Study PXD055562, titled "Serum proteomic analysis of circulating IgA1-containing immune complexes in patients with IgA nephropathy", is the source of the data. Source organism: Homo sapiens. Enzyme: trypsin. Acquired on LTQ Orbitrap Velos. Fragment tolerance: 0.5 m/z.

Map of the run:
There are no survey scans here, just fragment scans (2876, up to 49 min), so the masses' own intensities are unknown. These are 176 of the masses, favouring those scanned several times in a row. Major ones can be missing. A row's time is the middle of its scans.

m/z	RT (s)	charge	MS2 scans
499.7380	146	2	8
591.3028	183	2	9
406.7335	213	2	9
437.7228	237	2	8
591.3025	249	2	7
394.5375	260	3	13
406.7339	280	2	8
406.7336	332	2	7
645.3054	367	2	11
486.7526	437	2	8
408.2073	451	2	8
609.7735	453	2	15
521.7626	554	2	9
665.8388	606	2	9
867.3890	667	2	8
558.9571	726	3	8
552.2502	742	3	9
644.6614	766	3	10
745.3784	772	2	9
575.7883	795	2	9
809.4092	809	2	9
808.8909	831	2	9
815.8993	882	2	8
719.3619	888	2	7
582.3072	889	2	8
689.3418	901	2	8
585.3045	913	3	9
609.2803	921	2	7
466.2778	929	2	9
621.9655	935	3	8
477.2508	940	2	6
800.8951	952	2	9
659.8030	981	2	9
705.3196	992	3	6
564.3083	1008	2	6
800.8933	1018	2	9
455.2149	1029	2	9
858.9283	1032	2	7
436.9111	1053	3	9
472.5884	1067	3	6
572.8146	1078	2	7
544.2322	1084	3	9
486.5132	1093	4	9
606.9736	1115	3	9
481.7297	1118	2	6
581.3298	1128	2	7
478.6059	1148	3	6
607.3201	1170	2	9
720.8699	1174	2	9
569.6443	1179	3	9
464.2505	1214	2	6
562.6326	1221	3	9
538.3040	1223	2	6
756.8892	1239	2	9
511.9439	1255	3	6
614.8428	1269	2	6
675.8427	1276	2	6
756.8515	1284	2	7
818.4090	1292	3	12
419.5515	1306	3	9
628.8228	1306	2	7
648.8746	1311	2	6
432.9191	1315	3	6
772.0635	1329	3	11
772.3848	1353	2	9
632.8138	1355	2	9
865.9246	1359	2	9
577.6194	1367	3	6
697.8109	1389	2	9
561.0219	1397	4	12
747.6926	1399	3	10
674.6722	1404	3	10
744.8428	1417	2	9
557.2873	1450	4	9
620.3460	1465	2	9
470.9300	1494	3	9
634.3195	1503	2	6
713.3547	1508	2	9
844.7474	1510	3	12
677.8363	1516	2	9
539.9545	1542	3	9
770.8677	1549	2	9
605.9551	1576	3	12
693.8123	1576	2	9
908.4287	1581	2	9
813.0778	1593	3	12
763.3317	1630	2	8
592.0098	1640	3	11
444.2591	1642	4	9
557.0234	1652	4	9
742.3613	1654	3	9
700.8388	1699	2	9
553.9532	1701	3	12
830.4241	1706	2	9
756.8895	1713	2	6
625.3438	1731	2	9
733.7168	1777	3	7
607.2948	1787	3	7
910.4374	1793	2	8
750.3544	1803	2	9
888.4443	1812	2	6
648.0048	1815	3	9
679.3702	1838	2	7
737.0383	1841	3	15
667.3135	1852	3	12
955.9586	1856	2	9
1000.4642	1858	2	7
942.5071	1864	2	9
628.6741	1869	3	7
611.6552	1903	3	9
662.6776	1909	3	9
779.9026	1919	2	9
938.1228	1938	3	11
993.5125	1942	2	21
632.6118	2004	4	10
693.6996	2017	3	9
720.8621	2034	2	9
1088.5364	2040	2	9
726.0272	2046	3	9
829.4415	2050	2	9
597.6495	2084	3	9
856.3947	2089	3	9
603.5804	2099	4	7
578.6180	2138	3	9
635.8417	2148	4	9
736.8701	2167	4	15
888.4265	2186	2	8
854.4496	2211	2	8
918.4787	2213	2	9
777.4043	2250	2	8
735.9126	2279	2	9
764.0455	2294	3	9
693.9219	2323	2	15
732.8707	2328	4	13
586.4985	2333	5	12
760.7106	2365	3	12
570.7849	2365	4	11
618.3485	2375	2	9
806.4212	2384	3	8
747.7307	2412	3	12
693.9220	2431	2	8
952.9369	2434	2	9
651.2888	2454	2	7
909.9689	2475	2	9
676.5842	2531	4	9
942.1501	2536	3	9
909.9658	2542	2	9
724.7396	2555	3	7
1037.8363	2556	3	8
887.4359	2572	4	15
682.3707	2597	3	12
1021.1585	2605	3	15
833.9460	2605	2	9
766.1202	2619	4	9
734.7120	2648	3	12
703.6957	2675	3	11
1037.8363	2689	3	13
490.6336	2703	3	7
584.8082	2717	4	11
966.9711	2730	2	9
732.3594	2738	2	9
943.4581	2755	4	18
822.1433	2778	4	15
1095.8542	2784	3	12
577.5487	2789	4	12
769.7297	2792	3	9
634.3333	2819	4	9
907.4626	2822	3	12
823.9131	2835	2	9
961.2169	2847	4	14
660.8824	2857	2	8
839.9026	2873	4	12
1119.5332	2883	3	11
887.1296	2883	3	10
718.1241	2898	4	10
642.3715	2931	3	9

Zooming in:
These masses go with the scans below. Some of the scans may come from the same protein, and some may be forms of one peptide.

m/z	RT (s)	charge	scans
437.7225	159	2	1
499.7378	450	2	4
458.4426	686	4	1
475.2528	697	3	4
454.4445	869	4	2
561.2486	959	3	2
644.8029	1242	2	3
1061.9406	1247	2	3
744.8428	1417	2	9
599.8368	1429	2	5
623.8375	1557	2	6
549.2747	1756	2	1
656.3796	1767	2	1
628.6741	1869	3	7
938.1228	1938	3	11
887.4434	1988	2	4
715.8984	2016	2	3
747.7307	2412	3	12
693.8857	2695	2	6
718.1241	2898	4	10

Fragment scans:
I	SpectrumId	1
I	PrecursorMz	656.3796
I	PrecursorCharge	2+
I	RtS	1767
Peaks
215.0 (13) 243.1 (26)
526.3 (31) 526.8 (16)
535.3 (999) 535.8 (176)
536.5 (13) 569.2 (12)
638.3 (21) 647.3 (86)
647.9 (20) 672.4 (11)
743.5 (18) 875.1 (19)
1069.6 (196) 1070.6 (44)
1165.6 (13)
Rank 1: LEPTQADIALLK
Estimated probability: 90%
Competing matches: none
Ions assigned: 215.0 -> a2, 243.1 -> b2, 526.3 -> y10-18^2, 535.3 -> y10^2, 569.2 -> b5, 647.3 -> precursor-18^2, 672.4 -> y6, 743.5 -> y7, 1069.6 -> y10, 1070.6 -> y10 M+1, 1165.6 -> b11

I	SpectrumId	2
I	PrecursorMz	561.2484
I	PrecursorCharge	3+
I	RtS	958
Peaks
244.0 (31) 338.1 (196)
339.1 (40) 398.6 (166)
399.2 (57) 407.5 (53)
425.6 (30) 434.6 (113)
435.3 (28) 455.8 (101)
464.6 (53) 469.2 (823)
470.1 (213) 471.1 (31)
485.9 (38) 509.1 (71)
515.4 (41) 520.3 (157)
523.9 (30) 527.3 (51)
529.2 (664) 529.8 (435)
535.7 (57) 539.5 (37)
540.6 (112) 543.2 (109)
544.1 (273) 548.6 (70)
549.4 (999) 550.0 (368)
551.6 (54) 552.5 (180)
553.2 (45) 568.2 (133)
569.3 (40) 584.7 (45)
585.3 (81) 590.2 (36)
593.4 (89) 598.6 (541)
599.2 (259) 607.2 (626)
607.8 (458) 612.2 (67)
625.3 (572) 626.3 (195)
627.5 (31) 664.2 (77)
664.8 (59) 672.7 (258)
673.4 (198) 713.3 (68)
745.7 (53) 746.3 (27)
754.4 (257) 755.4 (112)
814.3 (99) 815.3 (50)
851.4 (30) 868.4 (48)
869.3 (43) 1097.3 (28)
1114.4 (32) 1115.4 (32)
Rank 1: HEEICTTNEGVMYR
Estimated probability: 99%
Competing matches: none
Ions assigned: 338.1 -> y2, 398.6 -> b7-18^2, 434.6 -> y7^2, 455.8 -> b8-18^2, 464.6 -> b8^2, 469.2 -> y3, 470.1 -> y3 M+1, 509.1 -> b4, 520.3 -> b9-18^2, 529.2 -> b9^2, 535.7 -> y9^2, 568.2 -> y4, 569.3 -> y4 M+1, 607.2 -> b11^2, 612.2 -> b5, 625.3 -> y5, 626.3 -> y5 M+1, 672.7 -> b12^2, 713.3 -> b6, 754.4 -> b13^2 or y6, 814.3 -> b7, 815.3 -> b7 M+1, 851.4 -> y7-17, 868.4 -> y7, 1097.3 -> b10-17, 1114.4 -> b10

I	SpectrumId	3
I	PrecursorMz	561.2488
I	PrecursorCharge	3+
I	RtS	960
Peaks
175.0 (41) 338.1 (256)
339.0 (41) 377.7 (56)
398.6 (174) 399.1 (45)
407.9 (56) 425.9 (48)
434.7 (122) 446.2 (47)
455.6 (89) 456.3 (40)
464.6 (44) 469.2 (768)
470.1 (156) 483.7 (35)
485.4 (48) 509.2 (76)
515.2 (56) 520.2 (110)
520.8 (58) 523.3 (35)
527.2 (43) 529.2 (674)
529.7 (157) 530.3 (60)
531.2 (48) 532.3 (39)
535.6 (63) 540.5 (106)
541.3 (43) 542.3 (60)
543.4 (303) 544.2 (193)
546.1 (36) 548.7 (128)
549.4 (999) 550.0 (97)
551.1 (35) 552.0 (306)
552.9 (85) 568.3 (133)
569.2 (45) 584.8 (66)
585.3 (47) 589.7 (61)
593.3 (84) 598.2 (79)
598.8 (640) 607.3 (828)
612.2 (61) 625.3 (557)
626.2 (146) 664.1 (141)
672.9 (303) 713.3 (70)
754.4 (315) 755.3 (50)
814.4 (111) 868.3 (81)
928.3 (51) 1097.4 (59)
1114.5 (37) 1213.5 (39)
Same precursor as scan 2 and at about the same time. Shared peaks include scan 2's b12^2, y2, y3, y4, y5, y7, y7^2 and y9^2.
Rank 1: HEEICTTNEGVMYR
Estimated probability: 99%
Competing matches: none
Ions assigned: 175.0 -> y1, 338.1 -> y2, 377.7 -> y6^2, 398.6 -> b7-18^2, 407.9 -> b7^2, 434.7 -> y7^2, 455.6 -> b8-18^2, 469.2 -> y3, 470.1 -> y3 M+1, 485.4 -> y8^2, 509.2 -> b4, 520.2 -> b9-18^2, 529.2 -> b9^2, 535.6 -> y9^2, 548.7 -> b10-18^2, 568.3 -> y4, 569.2 -> y4 M+1, 607.3 -> b11^2 or y5-18, 612.2 -> b5, 625.3 -> y5, 626.2 -> y5 M+1, 672.9 -> b12^2, 713.3 -> b6, 754.4 -> y6, 755.3 -> y6 M+1, 814.4 -> b7, 868.3 -> y7, 928.3 -> b8, 1114.5 -> b10, 1213.5 -> b11

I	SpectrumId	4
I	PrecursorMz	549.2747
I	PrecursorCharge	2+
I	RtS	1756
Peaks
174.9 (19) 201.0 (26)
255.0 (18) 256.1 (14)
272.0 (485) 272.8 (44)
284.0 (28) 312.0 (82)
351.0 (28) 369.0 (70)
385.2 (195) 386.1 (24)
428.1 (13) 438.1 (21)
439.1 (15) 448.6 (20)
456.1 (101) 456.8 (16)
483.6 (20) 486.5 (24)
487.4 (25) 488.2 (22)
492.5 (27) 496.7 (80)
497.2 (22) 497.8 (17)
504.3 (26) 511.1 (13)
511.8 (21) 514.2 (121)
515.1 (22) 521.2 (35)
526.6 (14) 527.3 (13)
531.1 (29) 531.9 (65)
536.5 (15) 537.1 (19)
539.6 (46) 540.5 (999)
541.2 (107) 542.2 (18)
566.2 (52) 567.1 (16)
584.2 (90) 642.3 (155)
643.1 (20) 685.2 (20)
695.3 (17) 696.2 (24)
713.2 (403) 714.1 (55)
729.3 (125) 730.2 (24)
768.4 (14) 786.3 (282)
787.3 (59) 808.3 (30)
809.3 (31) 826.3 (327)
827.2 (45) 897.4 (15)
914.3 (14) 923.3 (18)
Rank 1: ELQPM[Oxidation]NPPR
Estimated probability: 45%
Competing matches: none of these (prob. 55%)
Ions assigned: 272.0 -> y2, 369.0 -> y3, 540.5 -> precursor-18^2, 541.2 -> precursor-17^2, 729.3 -> b6, 730.2 -> b6 M+1, 808.3 -> b7-18, 809.3 -> b7-17, 826.3 -> b7, 827.2 -> b7 M+1

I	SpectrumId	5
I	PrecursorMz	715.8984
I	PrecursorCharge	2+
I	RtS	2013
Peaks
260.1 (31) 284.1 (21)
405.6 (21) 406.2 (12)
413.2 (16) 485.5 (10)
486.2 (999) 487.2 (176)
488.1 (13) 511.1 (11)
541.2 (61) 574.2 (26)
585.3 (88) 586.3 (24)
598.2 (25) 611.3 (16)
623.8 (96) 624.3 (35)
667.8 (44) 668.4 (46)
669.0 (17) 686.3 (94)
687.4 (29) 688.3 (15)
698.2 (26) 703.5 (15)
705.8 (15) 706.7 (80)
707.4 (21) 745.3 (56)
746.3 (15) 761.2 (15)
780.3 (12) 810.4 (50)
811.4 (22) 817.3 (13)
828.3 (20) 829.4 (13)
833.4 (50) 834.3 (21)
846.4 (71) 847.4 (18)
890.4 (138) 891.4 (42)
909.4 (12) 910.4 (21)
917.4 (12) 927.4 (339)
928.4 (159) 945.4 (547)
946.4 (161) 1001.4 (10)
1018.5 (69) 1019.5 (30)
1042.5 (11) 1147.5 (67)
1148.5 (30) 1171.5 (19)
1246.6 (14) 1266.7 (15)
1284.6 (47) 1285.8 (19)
Rank 1: ALVEQGFTVPEIK
Estimated probability: 99%
Competing matches: none
Ions assigned: 260.1 -> y2, 284.1 -> b3, 486.2 -> y4, 487.2 -> y4 M+1, 541.2 -> b5, 574.2 -> y10^2, 585.3 -> y5, 586.3 -> y5 M+1, 598.2 -> b6, 623.8 -> y11^2, 668.4 -> y6-18, 686.3 -> y6, 687.4 -> y6 M+1, 706.7 -> precursor-18^2, 745.3 -> b7, 746.3 -> b7 M+1, 828.3 -> b8-18, 833.4 -> y7, 834.3 -> y7 M+1, 846.4 -> b8, 847.4 -> b8 M+1, 890.4 -> y8, 891.4 -> y8 M+1, 927.4 -> b9-18, 945.4 -> b9, 946.4 -> b9 M+1, 1018.5 -> y9, 1019.5 -> y9 M+1, 1042.5 -> b10, 1147.5 -> y10, 1148.5 -> y10 M+1, 1171.5 -> b11, 1284.6 -> b12, 1285.8 -> b12 M+1

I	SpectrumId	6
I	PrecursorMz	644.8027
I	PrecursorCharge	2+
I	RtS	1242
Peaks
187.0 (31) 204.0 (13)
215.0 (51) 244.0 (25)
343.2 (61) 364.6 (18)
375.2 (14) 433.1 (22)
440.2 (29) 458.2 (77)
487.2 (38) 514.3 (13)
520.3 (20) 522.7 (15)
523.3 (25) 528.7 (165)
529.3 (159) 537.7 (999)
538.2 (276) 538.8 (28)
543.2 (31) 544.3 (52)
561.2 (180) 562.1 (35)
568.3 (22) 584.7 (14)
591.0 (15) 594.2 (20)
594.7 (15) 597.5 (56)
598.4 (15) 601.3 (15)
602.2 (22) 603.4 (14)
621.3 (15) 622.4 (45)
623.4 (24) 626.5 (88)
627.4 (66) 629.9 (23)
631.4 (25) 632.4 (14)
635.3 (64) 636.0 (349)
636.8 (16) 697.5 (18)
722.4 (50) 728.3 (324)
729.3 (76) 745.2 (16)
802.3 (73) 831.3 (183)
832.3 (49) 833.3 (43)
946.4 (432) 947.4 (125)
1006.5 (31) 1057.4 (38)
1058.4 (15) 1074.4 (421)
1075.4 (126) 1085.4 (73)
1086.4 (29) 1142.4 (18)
Rank 1: TLQDCPSGPWGK
Estimated probability: 99%
Competing matches: none
Ions assigned: 215.0 -> b2, 343.2 -> b3, 440.2 -> b4-18, 458.2 -> b4, 487.2 -> y4, 528.7 -> y10-18^2, 537.7 -> y10^2, 543.2 -> b5-18, 561.2 -> b5, 562.1 -> b5 M+1, 631.4 -> y6, 636.0 -> precursor-18^2, 728.3 -> y7, 729.3 -> y7 M+1, 802.3 -> b8, 831.3 -> y8, 832.3 -> y8 M+1, 946.4 -> y9, 947.4 -> y9 M+1, 1074.4 -> y10, 1075.4 -> y10 M+1, 1085.4 -> b10, 1086.4 -> b10 M+1, 1142.4 -> b11

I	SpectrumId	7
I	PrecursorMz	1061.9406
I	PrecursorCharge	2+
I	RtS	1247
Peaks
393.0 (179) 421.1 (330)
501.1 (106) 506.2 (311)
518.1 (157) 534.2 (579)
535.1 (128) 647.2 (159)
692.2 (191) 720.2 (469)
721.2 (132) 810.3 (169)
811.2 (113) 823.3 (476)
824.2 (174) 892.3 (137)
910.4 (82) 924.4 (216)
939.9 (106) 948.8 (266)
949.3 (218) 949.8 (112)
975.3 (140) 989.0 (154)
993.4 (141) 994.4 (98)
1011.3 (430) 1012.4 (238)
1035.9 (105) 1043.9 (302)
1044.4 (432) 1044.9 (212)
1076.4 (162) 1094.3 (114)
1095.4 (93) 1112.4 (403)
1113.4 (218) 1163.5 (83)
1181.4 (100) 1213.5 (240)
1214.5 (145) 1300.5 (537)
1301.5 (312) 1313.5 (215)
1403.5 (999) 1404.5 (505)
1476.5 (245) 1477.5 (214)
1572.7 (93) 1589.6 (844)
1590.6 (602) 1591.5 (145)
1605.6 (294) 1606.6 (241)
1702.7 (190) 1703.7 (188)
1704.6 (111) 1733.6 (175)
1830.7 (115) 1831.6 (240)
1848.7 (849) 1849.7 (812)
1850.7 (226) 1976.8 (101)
Rank 1: [Gln->pyro-Glu]-QDGHLWCSTTSNYEQDQK
Estimated probability: 99%
Competing matches: none
Ions assigned: 393.0 -> a4, 421.1 -> b4, 501.1 -> y4-17, 506.2 -> a5 or b9^2, 518.1 -> y4, 534.2 -> b5, 535.1 -> b5 M+1, 647.2 -> y5, 692.2 -> a6, 720.2 -> b6, 721.2 -> b6 M+1, 810.3 -> y6, 811.2 -> y6 M+1, 823.3 -> b7, 824.2 -> b7 M+1, 892.3 -> b8-18, 910.4 -> b8, 924.4 -> y7, 939.9 -> y16-18^2, 948.8 -> y16^2, 989.0 -> b17^2, 993.4 -> y8-18 or b9-18, 1011.3 -> y8 or b9, 1094.3 -> b10-18 or y9-18, 1112.4 -> y9, 1113.4 -> y9 M+1, 1181.4 -> b11-18, 1213.5 -> y10, 1214.5 -> y10 M+1, 1300.5 -> y11, 1301.5 -> y11 M+1, 1313.5 -> b12, 1403.5 -> y12, 1404.5 -> y12 M+1, 1476.5 -> b13, 1477.5 -> b13 M+1, 1589.6 -> y13, 1590.6 -> y13 M+1, 1605.6 -> b14, 1606.6 -> b14 M+1, 1702.7 -> y14, 1703.7 -> y14 M+1, 1733.6 -> b15, 1830.7 -> b16-18, 1831.6 -> b16-17, 1848.7 -> b16, 1849.7 -> b16 M+1, 1976.8 -> b17

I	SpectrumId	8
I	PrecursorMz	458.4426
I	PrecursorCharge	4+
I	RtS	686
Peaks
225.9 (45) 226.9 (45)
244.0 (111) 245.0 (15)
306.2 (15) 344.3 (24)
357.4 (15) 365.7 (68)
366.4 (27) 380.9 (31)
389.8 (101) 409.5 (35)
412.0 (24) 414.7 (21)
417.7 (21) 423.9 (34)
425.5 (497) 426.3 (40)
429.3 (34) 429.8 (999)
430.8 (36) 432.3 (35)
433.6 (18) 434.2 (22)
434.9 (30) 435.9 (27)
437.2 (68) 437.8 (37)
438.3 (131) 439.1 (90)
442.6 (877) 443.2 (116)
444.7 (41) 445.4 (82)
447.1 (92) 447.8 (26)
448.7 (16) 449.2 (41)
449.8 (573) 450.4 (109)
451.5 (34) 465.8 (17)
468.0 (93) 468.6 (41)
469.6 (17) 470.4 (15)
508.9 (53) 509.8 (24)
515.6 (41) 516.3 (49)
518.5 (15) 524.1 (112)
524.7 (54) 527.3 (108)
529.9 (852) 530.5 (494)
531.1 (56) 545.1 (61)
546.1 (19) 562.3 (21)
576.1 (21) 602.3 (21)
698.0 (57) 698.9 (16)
Rank 1: DQWDKQHDM[Oxidation]GHMMR
Estimated probability: 85%
Competing matches: DQWDKQHDMGHM[Oxidation]MR (prob. 5%)
The doubt is over which residue is modified.
Ions assigned (best match): 244.0 -> b2, 389.8 -> y6^2, 429.8 -> y10^3 or b3, 437.2 -> y3, 438.3 -> y7-18^2, 447.1 -> y7^2, 468.0 -> y11^3, 527.3 -> b8^2, 529.9 -> y12^3, 545.1 -> b4, 546.1 -> b4 M+1

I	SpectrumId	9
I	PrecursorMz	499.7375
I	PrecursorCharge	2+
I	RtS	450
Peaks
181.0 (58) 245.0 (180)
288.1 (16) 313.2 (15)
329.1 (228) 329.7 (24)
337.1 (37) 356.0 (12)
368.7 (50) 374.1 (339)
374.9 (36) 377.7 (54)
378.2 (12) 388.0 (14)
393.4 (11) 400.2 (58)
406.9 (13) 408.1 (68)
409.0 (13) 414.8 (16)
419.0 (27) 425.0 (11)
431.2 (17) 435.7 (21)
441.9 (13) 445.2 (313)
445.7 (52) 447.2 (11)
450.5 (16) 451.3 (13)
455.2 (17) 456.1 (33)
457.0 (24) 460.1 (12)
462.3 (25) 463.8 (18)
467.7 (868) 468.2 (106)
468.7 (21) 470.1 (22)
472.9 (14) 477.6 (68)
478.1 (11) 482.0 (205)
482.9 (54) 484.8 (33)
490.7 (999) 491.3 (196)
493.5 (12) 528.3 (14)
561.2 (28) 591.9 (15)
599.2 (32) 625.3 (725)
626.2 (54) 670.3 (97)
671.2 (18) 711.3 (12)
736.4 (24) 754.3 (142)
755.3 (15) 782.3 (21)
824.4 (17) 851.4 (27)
Rank 1: M[Oxidation]PEAGPAPGR
Estimated probability: 55%
Competing matches: none of these (prob. 45%)
Ions assigned: 245.0 -> b2, 329.1 -> y3, 374.1 -> b3, 374.9 -> b3 M+1, 377.7 -> y8^2, 400.2 -> y4, 445.2 -> b4, 490.7 -> precursor-18^2, 599.2 -> b6, 625.3 -> y7, 626.2 -> y7 M+1, 670.3 -> b7, 671.2 -> b7 M+1, 736.4 -> y8-18, 754.3 -> y8, 755.3 -> y8 M+1, 851.4 -> y9

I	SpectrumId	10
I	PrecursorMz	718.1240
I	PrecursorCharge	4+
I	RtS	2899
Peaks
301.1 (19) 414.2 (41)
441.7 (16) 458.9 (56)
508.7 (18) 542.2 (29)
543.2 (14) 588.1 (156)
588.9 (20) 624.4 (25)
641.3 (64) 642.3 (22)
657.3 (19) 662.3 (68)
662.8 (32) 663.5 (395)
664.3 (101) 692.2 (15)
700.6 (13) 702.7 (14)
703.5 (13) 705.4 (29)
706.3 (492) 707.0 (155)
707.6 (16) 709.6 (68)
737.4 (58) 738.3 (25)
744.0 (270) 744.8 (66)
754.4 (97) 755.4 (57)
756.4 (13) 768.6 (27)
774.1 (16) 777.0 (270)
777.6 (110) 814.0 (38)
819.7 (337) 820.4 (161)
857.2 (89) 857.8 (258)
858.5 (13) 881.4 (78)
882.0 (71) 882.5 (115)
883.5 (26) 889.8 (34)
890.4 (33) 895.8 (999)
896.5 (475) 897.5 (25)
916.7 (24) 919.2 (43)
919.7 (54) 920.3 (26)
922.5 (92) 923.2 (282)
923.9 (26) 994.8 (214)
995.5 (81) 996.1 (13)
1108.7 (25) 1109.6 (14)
Rank 1: NADLQVLKPEPELVYEDLRGSVTFH
Estimated probability: 99%
Competing matches: none
Ions assigned: 414.2 -> b4, 458.9 -> y8^2, 542.2 -> b5, 588.1 -> y15^3, 641.3 -> b6, 642.3 -> b6 M+1, 663.5 -> y17^3, 706.3 -> y18^3, 737.4 -> b7-17, 738.3 -> b7-17 M+1, 744.0 -> y19^3, 754.4 -> b7, 755.4 -> b7 M+1, 768.6 -> y13^2, 777.0 -> y20^3, 819.7 -> y21^3, 857.2 -> y22^3, 881.4 -> y15^2, 882.5 -> b8, 883.5 -> b8 M+1, 895.8 -> y23^3, 994.8 -> y17^2, 1108.7 -> b10, 1109.6 -> b10 M+1

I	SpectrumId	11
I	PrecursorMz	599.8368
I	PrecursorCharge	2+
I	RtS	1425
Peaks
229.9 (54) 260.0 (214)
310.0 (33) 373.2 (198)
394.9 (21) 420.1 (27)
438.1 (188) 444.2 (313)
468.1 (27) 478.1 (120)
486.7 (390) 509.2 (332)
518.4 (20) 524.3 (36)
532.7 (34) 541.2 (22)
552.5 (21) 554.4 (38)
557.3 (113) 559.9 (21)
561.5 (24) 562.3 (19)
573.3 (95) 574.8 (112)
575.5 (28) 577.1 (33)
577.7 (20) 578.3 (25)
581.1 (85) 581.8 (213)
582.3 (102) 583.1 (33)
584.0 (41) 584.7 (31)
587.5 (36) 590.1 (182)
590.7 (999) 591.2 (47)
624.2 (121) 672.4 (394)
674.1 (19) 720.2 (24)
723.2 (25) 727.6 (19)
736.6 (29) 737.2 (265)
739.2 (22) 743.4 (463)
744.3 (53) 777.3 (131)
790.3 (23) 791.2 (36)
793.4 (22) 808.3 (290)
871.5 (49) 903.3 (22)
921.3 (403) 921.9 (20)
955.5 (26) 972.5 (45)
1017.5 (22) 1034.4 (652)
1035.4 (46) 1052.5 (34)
Rank 1: EPTQADIALLK
Estimated probability: 99%
Competing matches: none
Ions assigned: 260.0 -> y2, 310.0 -> b3-18, 373.2 -> y3, 438.1 -> b4-18, 444.2 -> y4, 486.7 -> y9^2, 509.2 -> b5-18, 557.3 -> y5, 590.7 -> precursor-18^2, 624.2 -> b6-18, 672.4 -> y6, 737.2 -> b7-18, 743.4 -> y7, 744.3 -> y7 M+1, 808.3 -> b8-18, 871.5 -> y8, 921.3 -> b9-18, 955.5 -> y9-17, 972.5 -> y9, 1034.4 -> b10-18

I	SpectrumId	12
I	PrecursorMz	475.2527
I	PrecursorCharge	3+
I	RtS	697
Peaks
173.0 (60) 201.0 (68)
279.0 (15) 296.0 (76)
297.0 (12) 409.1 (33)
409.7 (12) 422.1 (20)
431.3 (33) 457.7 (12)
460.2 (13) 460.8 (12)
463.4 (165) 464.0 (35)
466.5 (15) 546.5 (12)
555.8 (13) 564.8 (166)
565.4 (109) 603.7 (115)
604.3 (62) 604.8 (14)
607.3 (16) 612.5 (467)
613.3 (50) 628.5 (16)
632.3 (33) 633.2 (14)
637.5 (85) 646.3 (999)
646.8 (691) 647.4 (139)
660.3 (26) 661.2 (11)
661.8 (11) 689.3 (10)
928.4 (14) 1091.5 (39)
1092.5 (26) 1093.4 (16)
Rank 1: TVDKSTGKPTLYN
Estimated probability: 99%
Competing matches: none
Ions assigned: 173.0 -> a2, 201.0 -> b2, 296.0 -> y2, 431.3 -> b12^3, 564.8 -> b11^2, 603.7 -> y11-17^2 or y11-18^2, 612.5 -> y11^2, 632.3 -> b6, 633.2 -> b6 M+1, 637.5 -> b12-18^2, 646.3 -> b12^2, 1091.5 -> y10-17, 1092.5 -> y10-17 M+1

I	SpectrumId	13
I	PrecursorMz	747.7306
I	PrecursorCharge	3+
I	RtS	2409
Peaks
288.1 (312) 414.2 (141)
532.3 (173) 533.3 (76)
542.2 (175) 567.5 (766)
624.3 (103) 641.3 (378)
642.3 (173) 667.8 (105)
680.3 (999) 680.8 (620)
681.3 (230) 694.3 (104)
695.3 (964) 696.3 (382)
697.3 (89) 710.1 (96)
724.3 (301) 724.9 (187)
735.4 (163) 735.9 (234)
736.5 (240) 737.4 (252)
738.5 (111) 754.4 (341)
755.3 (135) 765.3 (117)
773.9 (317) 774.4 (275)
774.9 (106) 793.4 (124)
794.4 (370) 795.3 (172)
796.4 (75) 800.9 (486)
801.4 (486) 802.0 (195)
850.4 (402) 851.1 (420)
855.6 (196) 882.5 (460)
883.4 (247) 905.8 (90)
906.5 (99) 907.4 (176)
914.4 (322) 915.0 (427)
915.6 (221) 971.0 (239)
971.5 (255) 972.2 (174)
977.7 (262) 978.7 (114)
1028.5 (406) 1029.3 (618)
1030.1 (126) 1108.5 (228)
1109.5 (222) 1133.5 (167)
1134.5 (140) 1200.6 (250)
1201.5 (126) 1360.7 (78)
Against scan 10, the neutral mass is about 628.30 Da lighter. The peaks in common include that scan's b4, b5, b6, b7, b8 and b10. Shifted by that mass, divided by the ion's charge: that scan's y15^2 to 567.5 (y9^2 here), y17^2 to 680.3 (y11^2 here).
Rank 1: NADLQVLKPEPELVYEDLR
Estimated probability: 99%
Competing matches: none
Ions assigned: 288.1 -> y2, 414.2 -> b4, 532.3 -> y4, 533.3 -> y4 M+1, 542.2 -> b5, 567.5 -> y9^2, 624.3 -> b6-17, 641.3 -> b6, 642.3 -> b6 M+1, 667.8 -> b12^2, 680.3 -> y11^2, 695.3 -> y5, 696.3 -> y5 M+1, 724.3 -> b13^2, 735.4 -> y12-18^2, 737.4 -> b7-17, 738.5 -> b7-17 M+1, 754.4 -> b7, 755.3 -> b7 M+1, 773.9 -> b14^2, 794.4 -> y6, 795.3 -> y6 M+1, 800.9 -> y13^2, 850.4 -> y14^2, 855.6 -> b15^2, 882.5 -> b8, 883.4 -> b8 M+1, 907.4 -> y7, 915.0 -> y15^2, 971.5 -> y16^2, 977.7 -> b17^2, 1028.5 -> y17^2, 1108.5 -> b10, 1133.5 -> y9, 1134.5 -> y9 M+1

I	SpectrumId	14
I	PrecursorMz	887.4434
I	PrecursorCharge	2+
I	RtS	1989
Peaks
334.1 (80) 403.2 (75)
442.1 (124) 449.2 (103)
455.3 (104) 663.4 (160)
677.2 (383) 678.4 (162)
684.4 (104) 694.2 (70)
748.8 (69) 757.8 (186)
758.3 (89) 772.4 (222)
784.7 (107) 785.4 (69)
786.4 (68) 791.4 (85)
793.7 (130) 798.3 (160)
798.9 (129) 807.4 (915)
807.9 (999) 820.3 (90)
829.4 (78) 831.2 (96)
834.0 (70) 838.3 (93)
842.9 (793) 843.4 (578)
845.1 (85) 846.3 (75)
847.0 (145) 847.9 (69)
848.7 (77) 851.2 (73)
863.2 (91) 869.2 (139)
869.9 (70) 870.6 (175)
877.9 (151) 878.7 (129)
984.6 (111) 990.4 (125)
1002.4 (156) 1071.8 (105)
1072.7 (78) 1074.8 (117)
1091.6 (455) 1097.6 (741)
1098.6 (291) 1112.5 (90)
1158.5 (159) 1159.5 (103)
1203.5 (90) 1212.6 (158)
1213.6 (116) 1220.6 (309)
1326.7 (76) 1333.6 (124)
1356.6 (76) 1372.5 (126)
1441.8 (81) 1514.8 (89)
Rank 1: FWDLDPEVRPTSAVAA
Estimated probability: 99%
Competing matches: none
Ions assigned: 334.1 -> b2, 449.2 -> b3, 663.4 -> y13^2, 677.2 -> b5, 678.4 -> b5 M+1, 748.8 -> b13-18^2, 772.4 -> y8, 807.9 -> b14^2, 834.0 -> b15-18^2, 842.9 -> b15^2, 1002.4 -> b8, 1097.6 -> y11, 1098.6 -> y11 M+1, 1158.5 -> b9, 1159.5 -> b9 M+1, 1212.6 -> y12, 1213.6 -> y12 M+1, 1356.6 -> b11, 1514.8 -> b13

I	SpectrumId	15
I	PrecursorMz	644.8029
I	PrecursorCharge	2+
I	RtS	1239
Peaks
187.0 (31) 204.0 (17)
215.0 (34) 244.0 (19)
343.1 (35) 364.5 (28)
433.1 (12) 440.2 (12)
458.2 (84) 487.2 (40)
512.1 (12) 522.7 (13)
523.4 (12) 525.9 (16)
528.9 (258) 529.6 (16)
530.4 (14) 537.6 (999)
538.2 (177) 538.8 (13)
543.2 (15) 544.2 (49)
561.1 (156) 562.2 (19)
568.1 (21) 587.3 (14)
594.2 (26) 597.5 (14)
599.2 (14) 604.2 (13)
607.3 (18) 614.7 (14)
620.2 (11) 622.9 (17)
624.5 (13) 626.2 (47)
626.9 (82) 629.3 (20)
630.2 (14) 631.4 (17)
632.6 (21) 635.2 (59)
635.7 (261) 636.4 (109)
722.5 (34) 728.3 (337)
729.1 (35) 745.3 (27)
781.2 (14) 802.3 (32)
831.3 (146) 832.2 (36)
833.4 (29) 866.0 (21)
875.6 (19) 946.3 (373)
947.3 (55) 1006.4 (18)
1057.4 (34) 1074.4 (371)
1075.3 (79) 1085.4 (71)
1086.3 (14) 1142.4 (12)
Same precursor as scan 6 and at about the same time. Recurring here: scan 6's b8, b10, y4, y7, y8, y9, y10 and y10^2.
Rank 1: TLQDCPSGPWGK
Estimated probability: 99%
Competing matches: none
Ions assigned: 215.0 -> b2, 343.1 -> b3, 364.5 -> y7^2, 458.2 -> b4, 487.2 -> y4, 528.9 -> y10-18^2, 537.6 -> y10^2, 544.2 -> y5, 561.1 -> b5, 562.2 -> b5 M+1, 594.2 -> y11^2, 635.7 -> precursor-18^2, 728.3 -> y7, 729.1 -> y7 M+1, 745.3 -> b7, 802.3 -> b8, 831.3 -> y8, 832.2 -> y8 M+1, 946.3 -> y9, 947.3 -> y9 M+1, 1074.4 -> y10, 1075.3 -> y10 M+1, 1085.4 -> b10, 1086.3 -> b10 M+1

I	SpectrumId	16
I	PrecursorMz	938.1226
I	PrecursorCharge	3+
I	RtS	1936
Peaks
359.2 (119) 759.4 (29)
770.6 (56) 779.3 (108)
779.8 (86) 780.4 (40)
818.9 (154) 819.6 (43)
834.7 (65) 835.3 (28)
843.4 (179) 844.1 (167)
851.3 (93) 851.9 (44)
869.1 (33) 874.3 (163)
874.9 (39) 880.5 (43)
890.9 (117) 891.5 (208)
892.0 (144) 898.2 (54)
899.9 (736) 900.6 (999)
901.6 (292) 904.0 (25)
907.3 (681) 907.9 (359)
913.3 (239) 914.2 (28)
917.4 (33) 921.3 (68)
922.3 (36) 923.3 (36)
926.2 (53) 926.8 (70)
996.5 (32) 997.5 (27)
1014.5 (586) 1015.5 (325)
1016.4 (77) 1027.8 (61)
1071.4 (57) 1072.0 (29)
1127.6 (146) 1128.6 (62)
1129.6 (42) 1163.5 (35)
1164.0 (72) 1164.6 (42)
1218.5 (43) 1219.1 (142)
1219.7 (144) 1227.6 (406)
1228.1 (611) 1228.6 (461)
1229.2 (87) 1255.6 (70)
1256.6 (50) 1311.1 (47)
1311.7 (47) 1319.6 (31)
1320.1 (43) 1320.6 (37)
Rank 1: TPFVTHPGYDTGNGIQLPGTSGQQPSVG
Estimated probability: 90%
Competing matches: none
Ions assigned: 359.2 -> y4, 759.4 -> y8, 779.3 -> b15^2, 843.4 -> b16^2 or y9-17, 890.9 -> b17-18^2, 899.9 -> b17^2, 917.4 -> y10, 996.5 -> y11-18, 1014.5 -> y11, 1015.5 -> y11 M+1, 1027.8 -> b20^2, 1127.6 -> y12, 1128.6 -> y12 M+1, 1163.5 -> b23^2, 1219.1 -> b24-17^2 or b24-18^2, 1228.1 -> b24^2, 1319.6 -> b26^2

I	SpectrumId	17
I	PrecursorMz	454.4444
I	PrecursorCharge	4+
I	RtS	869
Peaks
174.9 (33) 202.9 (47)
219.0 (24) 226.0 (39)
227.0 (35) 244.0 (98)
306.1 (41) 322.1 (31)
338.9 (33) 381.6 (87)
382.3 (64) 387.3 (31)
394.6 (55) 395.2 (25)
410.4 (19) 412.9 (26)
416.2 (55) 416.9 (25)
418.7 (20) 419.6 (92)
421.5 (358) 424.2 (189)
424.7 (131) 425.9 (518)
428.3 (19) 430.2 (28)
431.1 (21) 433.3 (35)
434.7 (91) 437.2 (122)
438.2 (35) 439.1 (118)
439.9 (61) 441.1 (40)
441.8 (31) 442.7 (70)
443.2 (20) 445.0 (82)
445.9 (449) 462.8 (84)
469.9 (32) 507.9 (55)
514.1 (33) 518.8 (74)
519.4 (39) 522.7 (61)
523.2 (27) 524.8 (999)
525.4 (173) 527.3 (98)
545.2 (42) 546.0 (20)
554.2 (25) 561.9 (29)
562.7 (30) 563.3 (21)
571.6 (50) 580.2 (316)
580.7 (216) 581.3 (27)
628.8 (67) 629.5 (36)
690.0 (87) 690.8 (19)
Relative to scan 8, the neutral mass is about 15.99 Da lighter. Shared peaks include that scan's b2, b4 and y3. Moved by the same mass, divided by the ion's charge: that scan's y7^2 to 439.1, y11^3 to 462.8, y12^3 to 524.8.
Rank 1: DQWDKQHDMGHMMR
Estimated probability: 99%
Competing matches: none
Ions assigned: 244.0 -> b2, 306.1 -> y2, 381.6 -> y9^3 or y6^2, 424.2 -> y10^3, 430.2 -> b3, 437.2 -> y3, 438.2 -> y3 M+1, 439.1 -> y7^2, 462.8 -> y11^3, 524.8 -> y12^3, 527.3 -> b8^2 or b4-18, 545.2 -> b4, 546.0 -> b4 M+1, 690.0 -> b11^2

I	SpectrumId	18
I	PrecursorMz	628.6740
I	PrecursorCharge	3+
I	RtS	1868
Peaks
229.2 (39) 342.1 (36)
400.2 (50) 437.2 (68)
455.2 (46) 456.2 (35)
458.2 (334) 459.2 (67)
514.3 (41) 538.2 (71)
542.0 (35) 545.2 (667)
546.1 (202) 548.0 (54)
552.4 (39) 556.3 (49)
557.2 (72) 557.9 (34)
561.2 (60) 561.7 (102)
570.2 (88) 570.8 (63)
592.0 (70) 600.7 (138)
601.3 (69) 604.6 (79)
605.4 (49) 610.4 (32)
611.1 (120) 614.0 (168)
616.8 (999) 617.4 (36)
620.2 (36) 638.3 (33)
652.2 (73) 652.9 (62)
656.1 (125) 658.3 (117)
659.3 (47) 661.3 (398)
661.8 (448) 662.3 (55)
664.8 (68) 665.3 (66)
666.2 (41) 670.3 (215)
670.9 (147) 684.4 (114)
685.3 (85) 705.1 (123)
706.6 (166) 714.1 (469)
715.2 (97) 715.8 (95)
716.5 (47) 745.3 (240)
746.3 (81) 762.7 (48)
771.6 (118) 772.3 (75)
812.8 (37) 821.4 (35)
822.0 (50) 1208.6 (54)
Rank 1: none found

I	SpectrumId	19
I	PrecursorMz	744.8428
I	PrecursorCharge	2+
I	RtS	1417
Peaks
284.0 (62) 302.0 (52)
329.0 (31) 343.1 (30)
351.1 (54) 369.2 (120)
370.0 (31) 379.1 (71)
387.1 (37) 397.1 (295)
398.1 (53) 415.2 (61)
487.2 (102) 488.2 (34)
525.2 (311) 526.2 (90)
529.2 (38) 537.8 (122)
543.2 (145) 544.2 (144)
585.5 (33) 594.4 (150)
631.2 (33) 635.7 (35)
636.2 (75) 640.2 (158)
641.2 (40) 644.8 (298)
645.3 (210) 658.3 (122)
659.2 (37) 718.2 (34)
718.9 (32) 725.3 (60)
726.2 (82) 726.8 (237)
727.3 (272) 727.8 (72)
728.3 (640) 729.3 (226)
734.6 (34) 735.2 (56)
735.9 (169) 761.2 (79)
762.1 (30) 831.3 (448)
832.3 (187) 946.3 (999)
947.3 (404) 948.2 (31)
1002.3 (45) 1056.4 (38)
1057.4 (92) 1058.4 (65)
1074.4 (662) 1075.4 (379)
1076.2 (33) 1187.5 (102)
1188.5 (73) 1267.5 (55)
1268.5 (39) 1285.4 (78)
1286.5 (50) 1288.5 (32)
Relative to scan 15, the neutral mass is about 200.08 Da heavier. Recurring here: that scan's y4, y5, y7, y8, y9, y10, y10^2 and y11^2. Moved by the same mass: that scan's b2 to 415.2 (b4 here), b3 to 543.2 (b5 here), b4 to 658.3 (b6 here), b5 to 761.2 (b7 here), b8 to 1002.3 (b10 here).
Rank 1: EATLQDCPSGPWGK
Estimated probability: 99%
Competing matches: none
Ions assigned: 284.0 -> b3-18, 302.0 -> b3, 387.1 -> a4, 397.1 -> b4-18, 415.2 -> b4, 487.2 -> y4, 488.2 -> y4 M+1, 525.2 -> b5-18, 537.8 -> y10^2, 543.2 -> b5, 544.2 -> y5, 594.4 -> y11^2, 631.2 -> y6, 640.2 -> b6-18, 644.8 -> y12^2, 658.3 -> b6, 659.2 -> b6 M+1, 728.3 -> y7, 729.3 -> y7 M+1, 735.9 -> precursor-18^2, 761.2 -> b7, 762.1 -> b7 M+1, 831.3 -> y8, 832.3 -> y8 M+1, 946.3 -> y9, 947.3 -> y9 M+1, 1002.3 -> b10, 1056.4 -> y10-18, 1057.4 -> y10-17, 1058.4 -> y10-17 M+1, 1074.4 -> y10, 1075.4 -> y10 M+1, 1187.5 -> y11, 1188.5 -> y11 M+1, 1267.5 -> b12-18, 1285.4 -> b12, 1286.5 -> b12 M+1, 1288.5 -> y12

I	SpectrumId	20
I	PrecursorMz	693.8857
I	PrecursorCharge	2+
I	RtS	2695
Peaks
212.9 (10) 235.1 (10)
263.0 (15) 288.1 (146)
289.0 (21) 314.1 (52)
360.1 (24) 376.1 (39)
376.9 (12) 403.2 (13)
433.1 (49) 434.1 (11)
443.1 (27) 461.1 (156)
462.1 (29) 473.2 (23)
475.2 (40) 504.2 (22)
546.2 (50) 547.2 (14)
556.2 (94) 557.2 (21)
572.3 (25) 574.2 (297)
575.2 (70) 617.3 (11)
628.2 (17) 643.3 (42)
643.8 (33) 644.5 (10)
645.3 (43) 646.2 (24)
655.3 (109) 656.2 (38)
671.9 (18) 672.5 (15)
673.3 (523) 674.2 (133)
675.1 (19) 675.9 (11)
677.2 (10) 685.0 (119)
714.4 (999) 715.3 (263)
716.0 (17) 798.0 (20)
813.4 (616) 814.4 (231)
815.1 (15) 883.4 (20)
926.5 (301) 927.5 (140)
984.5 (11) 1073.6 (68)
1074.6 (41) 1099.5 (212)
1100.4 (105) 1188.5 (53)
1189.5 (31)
Rank 1: TPDFIVPLTDLR
Estimated probability: 99%
Competing matches: none
Ions assigned: 288.1 -> y2, 314.1 -> b3, 403.2 -> y3, 433.1 -> a4, 443.1 -> b4-18, 461.1 -> b4, 462.1 -> b4 M+1, 504.2 -> y4, 546.2 -> a5, 556.2 -> b5-18, 574.2 -> b5, 575.2 -> b5 M+1, 617.3 -> y5, 643.3 -> y11^2, 645.3 -> a6, 655.3 -> b6-18, 656.2 -> b6-18 M+1, 673.3 -> b6, 674.2 -> b6 M+1, 685.0 -> precursor-18^2, 714.4 -> y6, 715.3 -> y6 M+1, 813.4 -> y7, 814.4 -> y7 M+1, 883.4 -> b8, 926.5 -> y8, 927.5 -> y8 M+1, 984.5 -> b9, 1073.6 -> y9, 1074.6 -> y9 M+1, 1099.5 -> b10, 1100.4 -> b10 M+1, 1188.5 -> y10, 1189.5 -> y10 M+1

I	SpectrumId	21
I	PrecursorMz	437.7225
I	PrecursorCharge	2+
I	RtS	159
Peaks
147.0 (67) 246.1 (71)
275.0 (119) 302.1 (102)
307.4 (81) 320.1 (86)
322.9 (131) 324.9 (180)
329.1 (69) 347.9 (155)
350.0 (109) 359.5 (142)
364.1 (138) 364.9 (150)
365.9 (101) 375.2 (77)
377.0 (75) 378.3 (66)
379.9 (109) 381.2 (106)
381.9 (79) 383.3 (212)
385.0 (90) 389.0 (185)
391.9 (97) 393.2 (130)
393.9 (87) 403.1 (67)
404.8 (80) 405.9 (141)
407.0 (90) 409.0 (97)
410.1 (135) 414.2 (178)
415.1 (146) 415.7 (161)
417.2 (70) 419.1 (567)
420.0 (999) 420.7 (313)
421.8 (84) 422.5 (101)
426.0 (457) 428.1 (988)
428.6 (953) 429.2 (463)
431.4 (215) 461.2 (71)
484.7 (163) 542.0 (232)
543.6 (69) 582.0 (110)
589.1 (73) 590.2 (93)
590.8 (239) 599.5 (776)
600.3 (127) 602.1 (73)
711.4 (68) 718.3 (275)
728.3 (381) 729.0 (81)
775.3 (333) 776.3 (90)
Rank 1: VGEQWQK
Estimated probability: 98%
Competing matches: none
Ions assigned: 147.0 -> y1, 275.0 -> y2, 414.2 -> b4, 428.6 -> precursor-18^2, 461.2 -> y3, 589.1 -> y4, 711.4 -> b6-17, 718.3 -> y5, 728.3 -> b6, 775.3 -> y6, 776.3 -> y6 M+1

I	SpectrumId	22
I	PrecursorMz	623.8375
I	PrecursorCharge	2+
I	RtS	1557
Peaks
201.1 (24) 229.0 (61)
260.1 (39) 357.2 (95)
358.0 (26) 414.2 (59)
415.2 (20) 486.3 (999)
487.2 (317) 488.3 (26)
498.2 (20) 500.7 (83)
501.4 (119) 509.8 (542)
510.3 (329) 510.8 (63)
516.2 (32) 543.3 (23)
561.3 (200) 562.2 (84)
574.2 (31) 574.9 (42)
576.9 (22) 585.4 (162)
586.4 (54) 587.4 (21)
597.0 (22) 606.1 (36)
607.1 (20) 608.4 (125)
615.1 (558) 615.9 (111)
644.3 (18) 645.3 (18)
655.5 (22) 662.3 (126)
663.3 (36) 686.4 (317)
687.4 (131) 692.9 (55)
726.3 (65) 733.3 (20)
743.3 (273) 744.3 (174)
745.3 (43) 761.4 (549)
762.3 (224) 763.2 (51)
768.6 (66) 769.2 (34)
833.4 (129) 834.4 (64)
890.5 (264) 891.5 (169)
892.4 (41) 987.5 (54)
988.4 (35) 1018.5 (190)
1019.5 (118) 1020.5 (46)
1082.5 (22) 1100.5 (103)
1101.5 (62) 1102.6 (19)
Compared with scan 5, this peptide measures about 184.12 Da lighter. Shared peaks include that scan's y2, y4, y5, y6, y7, y8 and y9. Moved by the same mass: that scan's b5 to 357.2 (b3 here), b6 to 414.2 (b4 here), b7 to 561.3 (b5 here), b8 to 662.3 (b6 here), b9 to 761.4 (b7 here).
Rank 1: VEQGFTVPEIK
Estimated probability: 99%
Competing matches: none
Ions assigned: 201.1 -> a2, 229.0 -> b2, 260.1 -> y2, 357.2 -> b3, 358.0 -> b3 M+1, 414.2 -> b4, 415.2 -> b4 M+1, 486.3 -> y4, 487.2 -> y4 M+1, 500.7 -> y9-18^2, 509.8 -> y9^2, 543.3 -> b5-18, 561.3 -> b5, 562.2 -> b5 M+1, 585.4 -> y5, 586.4 -> y5 M+1, 615.1 -> precursor-18^2, 644.3 -> b6-18, 662.3 -> b6, 663.3 -> b6 M+1, 686.4 -> y6, 687.4 -> y6 M+1, 743.3 -> b7-18, 761.4 -> b7, 762.3 -> b7 M+1, 833.4 -> y7, 834.4 -> y7 M+1, 890.5 -> y8, 891.5 -> y8 M+1, 987.5 -> b9, 988.4 -> b9 M+1, 1018.5 -> y9, 1019.5 -> y9 M+1, 1082.5 -> b10-18, 1100.5 -> b10, 1101.5 -> b10 M+1

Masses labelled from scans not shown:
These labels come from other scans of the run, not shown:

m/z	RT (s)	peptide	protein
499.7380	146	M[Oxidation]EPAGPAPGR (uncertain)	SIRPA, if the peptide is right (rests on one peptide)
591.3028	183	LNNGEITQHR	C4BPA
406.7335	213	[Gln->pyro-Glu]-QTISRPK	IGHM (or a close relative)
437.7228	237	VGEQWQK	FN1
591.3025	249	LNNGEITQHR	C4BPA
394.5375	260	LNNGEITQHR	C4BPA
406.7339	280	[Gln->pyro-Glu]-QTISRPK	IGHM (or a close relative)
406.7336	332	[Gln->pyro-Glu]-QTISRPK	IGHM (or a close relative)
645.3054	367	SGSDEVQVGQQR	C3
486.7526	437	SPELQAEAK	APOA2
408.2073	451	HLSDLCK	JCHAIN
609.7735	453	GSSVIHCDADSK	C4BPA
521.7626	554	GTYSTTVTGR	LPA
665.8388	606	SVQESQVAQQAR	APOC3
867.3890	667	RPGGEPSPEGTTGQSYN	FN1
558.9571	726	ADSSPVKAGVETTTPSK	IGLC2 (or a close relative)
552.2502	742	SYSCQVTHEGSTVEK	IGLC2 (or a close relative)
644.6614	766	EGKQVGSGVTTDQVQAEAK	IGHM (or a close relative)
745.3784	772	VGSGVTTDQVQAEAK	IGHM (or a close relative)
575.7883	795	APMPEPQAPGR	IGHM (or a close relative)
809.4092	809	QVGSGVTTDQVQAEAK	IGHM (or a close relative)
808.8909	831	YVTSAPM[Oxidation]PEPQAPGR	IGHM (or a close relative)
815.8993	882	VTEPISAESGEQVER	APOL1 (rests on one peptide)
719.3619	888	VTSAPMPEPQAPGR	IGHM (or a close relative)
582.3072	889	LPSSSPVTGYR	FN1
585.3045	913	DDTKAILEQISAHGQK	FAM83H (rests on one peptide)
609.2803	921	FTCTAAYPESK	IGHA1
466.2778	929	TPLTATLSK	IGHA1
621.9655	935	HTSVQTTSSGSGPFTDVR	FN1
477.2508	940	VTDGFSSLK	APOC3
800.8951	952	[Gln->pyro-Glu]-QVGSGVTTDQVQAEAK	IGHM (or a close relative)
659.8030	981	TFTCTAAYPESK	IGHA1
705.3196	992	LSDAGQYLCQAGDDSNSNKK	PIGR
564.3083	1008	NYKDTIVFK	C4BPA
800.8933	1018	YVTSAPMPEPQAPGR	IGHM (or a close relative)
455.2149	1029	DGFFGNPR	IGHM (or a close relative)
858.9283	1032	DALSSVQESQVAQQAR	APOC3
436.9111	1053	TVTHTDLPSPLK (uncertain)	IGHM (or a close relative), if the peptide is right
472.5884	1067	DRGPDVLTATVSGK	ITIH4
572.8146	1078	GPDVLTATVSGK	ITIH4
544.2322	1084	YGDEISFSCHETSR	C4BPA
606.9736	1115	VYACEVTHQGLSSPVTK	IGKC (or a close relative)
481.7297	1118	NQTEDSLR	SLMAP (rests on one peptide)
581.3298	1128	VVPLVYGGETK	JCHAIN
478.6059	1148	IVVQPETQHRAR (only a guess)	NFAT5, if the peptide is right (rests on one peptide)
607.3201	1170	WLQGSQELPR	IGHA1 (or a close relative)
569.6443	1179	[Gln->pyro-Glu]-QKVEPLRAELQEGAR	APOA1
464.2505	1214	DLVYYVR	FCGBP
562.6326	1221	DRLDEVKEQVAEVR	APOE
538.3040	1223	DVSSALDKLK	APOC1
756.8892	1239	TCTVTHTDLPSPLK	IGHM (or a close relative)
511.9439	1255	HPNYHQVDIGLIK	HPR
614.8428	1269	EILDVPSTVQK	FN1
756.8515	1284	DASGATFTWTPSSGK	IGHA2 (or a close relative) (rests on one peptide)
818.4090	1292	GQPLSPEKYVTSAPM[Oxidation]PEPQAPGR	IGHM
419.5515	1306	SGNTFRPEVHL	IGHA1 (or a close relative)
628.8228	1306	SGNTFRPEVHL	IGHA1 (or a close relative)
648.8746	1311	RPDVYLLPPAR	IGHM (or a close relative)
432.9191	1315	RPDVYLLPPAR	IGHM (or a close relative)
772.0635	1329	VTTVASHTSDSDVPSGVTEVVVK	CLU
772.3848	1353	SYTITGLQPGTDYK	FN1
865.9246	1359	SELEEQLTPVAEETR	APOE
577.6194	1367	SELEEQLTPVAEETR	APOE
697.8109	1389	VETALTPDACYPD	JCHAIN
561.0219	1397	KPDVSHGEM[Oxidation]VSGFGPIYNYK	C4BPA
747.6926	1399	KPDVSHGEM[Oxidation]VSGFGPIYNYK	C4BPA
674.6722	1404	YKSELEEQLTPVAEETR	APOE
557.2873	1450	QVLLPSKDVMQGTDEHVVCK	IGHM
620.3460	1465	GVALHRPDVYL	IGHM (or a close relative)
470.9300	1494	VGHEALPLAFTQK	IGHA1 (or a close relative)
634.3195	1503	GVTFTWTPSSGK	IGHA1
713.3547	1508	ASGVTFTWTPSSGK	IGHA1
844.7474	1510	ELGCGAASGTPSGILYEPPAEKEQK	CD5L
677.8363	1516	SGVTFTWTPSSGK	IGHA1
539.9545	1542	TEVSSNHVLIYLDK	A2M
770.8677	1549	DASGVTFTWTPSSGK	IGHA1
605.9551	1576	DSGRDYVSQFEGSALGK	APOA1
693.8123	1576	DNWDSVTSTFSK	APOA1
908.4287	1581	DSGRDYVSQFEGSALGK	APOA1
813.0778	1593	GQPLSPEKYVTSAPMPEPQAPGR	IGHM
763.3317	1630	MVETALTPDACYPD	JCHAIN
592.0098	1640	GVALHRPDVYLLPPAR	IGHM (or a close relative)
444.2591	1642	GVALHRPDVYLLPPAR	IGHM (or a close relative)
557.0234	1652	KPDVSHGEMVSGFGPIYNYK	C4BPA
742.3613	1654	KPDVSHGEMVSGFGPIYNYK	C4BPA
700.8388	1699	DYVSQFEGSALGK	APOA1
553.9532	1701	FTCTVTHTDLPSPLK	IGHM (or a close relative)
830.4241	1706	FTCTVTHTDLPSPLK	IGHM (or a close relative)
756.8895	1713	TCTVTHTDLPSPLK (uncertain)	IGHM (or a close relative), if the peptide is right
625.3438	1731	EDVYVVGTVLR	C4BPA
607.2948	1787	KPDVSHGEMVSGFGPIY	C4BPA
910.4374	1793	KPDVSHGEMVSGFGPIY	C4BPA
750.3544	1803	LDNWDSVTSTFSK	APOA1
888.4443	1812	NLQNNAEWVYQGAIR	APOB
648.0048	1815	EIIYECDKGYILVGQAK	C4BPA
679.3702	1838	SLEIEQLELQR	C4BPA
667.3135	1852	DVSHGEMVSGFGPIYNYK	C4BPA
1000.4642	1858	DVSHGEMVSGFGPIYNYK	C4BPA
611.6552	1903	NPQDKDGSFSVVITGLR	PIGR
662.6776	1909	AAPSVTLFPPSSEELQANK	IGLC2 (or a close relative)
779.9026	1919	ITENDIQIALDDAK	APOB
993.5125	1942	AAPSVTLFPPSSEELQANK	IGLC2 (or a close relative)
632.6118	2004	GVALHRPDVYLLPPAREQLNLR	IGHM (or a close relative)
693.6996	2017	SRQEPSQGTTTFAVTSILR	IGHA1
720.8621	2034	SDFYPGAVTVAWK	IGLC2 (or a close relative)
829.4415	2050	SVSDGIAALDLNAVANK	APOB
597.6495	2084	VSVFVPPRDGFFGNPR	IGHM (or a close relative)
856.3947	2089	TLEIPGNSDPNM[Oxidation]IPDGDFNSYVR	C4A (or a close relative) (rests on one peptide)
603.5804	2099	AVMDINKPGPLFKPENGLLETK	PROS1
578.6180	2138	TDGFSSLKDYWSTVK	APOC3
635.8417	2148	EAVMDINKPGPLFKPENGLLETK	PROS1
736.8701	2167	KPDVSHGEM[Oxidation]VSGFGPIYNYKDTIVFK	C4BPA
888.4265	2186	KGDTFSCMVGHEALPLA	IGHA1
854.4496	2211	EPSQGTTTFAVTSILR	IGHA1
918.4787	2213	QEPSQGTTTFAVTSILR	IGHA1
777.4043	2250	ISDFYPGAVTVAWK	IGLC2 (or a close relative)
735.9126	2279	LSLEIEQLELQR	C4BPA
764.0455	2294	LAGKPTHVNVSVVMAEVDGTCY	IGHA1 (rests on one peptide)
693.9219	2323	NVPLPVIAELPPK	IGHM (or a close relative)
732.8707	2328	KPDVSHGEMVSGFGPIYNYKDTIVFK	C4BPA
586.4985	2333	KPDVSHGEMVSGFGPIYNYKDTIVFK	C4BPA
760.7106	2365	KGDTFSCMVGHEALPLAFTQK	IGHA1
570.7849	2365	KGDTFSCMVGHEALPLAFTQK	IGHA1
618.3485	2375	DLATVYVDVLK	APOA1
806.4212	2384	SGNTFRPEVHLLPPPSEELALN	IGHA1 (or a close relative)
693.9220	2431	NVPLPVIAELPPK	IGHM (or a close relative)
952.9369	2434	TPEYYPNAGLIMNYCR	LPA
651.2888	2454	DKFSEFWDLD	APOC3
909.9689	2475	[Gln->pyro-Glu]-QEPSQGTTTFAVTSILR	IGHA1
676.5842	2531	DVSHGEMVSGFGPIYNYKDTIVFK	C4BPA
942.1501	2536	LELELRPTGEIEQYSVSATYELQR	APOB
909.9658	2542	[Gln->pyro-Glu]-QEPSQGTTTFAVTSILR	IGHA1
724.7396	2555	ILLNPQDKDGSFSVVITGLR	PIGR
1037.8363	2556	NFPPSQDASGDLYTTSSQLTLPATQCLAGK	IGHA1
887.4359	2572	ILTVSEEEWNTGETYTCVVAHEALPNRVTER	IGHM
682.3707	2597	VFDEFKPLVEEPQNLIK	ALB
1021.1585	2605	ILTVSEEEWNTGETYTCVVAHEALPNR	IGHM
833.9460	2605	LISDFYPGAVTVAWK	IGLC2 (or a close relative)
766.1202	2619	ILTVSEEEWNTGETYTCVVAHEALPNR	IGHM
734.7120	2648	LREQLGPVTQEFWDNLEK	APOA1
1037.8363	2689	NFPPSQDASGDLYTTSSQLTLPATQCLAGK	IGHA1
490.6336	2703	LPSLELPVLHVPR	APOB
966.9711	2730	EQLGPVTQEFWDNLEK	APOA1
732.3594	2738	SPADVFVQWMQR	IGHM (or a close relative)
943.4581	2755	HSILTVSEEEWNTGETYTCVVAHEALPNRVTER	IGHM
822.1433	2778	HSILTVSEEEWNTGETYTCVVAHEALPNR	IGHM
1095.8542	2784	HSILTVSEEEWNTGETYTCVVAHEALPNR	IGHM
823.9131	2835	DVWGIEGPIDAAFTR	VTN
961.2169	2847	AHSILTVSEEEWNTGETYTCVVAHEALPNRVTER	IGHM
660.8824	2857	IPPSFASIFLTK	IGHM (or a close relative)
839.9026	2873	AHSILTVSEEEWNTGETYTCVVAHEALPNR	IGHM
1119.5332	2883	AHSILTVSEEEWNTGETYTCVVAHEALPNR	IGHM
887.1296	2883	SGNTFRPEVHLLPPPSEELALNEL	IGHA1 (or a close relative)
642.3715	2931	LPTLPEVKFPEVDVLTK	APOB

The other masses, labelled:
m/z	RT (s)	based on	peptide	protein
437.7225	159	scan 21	VGEQWQK	FN1
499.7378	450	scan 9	M[Oxidation]PEAGPAPGR (uncertain)	-
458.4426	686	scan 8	DQWDKQHDM[Oxidation]GHMMR (site uncertain)	FN1
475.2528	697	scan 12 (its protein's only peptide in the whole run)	TVDKSTGKPTLYN	Immunoglobulin mu heavy chain (P0DOX6) (rests on one peptide)
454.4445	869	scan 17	DQWDKQHDMGHMMR	FN1
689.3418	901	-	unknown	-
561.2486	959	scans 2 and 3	HEEICTTNEGVMYR	FN1
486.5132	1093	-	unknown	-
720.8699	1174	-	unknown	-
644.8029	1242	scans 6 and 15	TLQDCPSGPWGK	CD5L
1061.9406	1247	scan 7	[Gln->pyro-Glu]-QDGHLWCSTTSNYEQDQK	FN1
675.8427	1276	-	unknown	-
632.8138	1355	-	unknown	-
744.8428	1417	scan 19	EATLQDCPSGPWGK	CD5L
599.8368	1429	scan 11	EPTQADIALLK	LPA
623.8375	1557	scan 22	VEQGFTVPEIK	APOB
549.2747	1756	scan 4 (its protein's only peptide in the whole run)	ELQPM[Oxidation]NPPR (only a guess)	MYH7B, if the peptide is right (rests on one peptide)
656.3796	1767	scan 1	LEPTQADIALLK	LPA
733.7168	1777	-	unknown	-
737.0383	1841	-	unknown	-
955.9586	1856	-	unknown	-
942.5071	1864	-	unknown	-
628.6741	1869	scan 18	unknown	-
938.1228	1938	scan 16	TPFVTHPGYDTGNGIQLPGTSGQQPSVG	FN1
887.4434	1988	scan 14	FWDLDPEVRPTSAVAA	APOC3
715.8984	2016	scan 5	ALVEQGFTVPEIK	APOB
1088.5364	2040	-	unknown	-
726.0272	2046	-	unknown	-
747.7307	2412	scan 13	NADLQVLKPEPELVYEDLR	PIGR
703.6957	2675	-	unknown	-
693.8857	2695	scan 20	TPDFIVPLTDLR	APOB
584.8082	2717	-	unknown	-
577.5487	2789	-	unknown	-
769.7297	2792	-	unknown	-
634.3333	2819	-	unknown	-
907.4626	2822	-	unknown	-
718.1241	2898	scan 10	NADLQVLKPEPELVYEDLRGSVTFH	PIGR

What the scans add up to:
- Scans 1 and 11: 2 peptides of Apolipoprotein(a) (LPA, P08519). These scans cover residues 1898-1909 of its 2040 residues.
- Scans 2, 3, 7, 8, 16, 17 and 21: 5 peptides of Fibronectin (FN1, P02751). These scans cover residues 380-397, 466-479, 482-495, 2111-2138 and 2395-2401 of its 2477 residues.
- Scans 5, 20 and 22: 3 peptides of Apolipoprotein B-100 (APOB, P04114). These scans cover residues 2579-2591 and 2614-2625 of its 4563 residues.
- Scans 6, 15 and 19: 2 peptides of CD5 antigen-like (CD5L, O43866). These scans cover residues 212-225 of its 347 residues.
- Scans 10 and 13: 2 peptides of Polymeric immunoglobulin receptor (PIGR, P01833). These scans cover residues 232-256 of its 764 residues.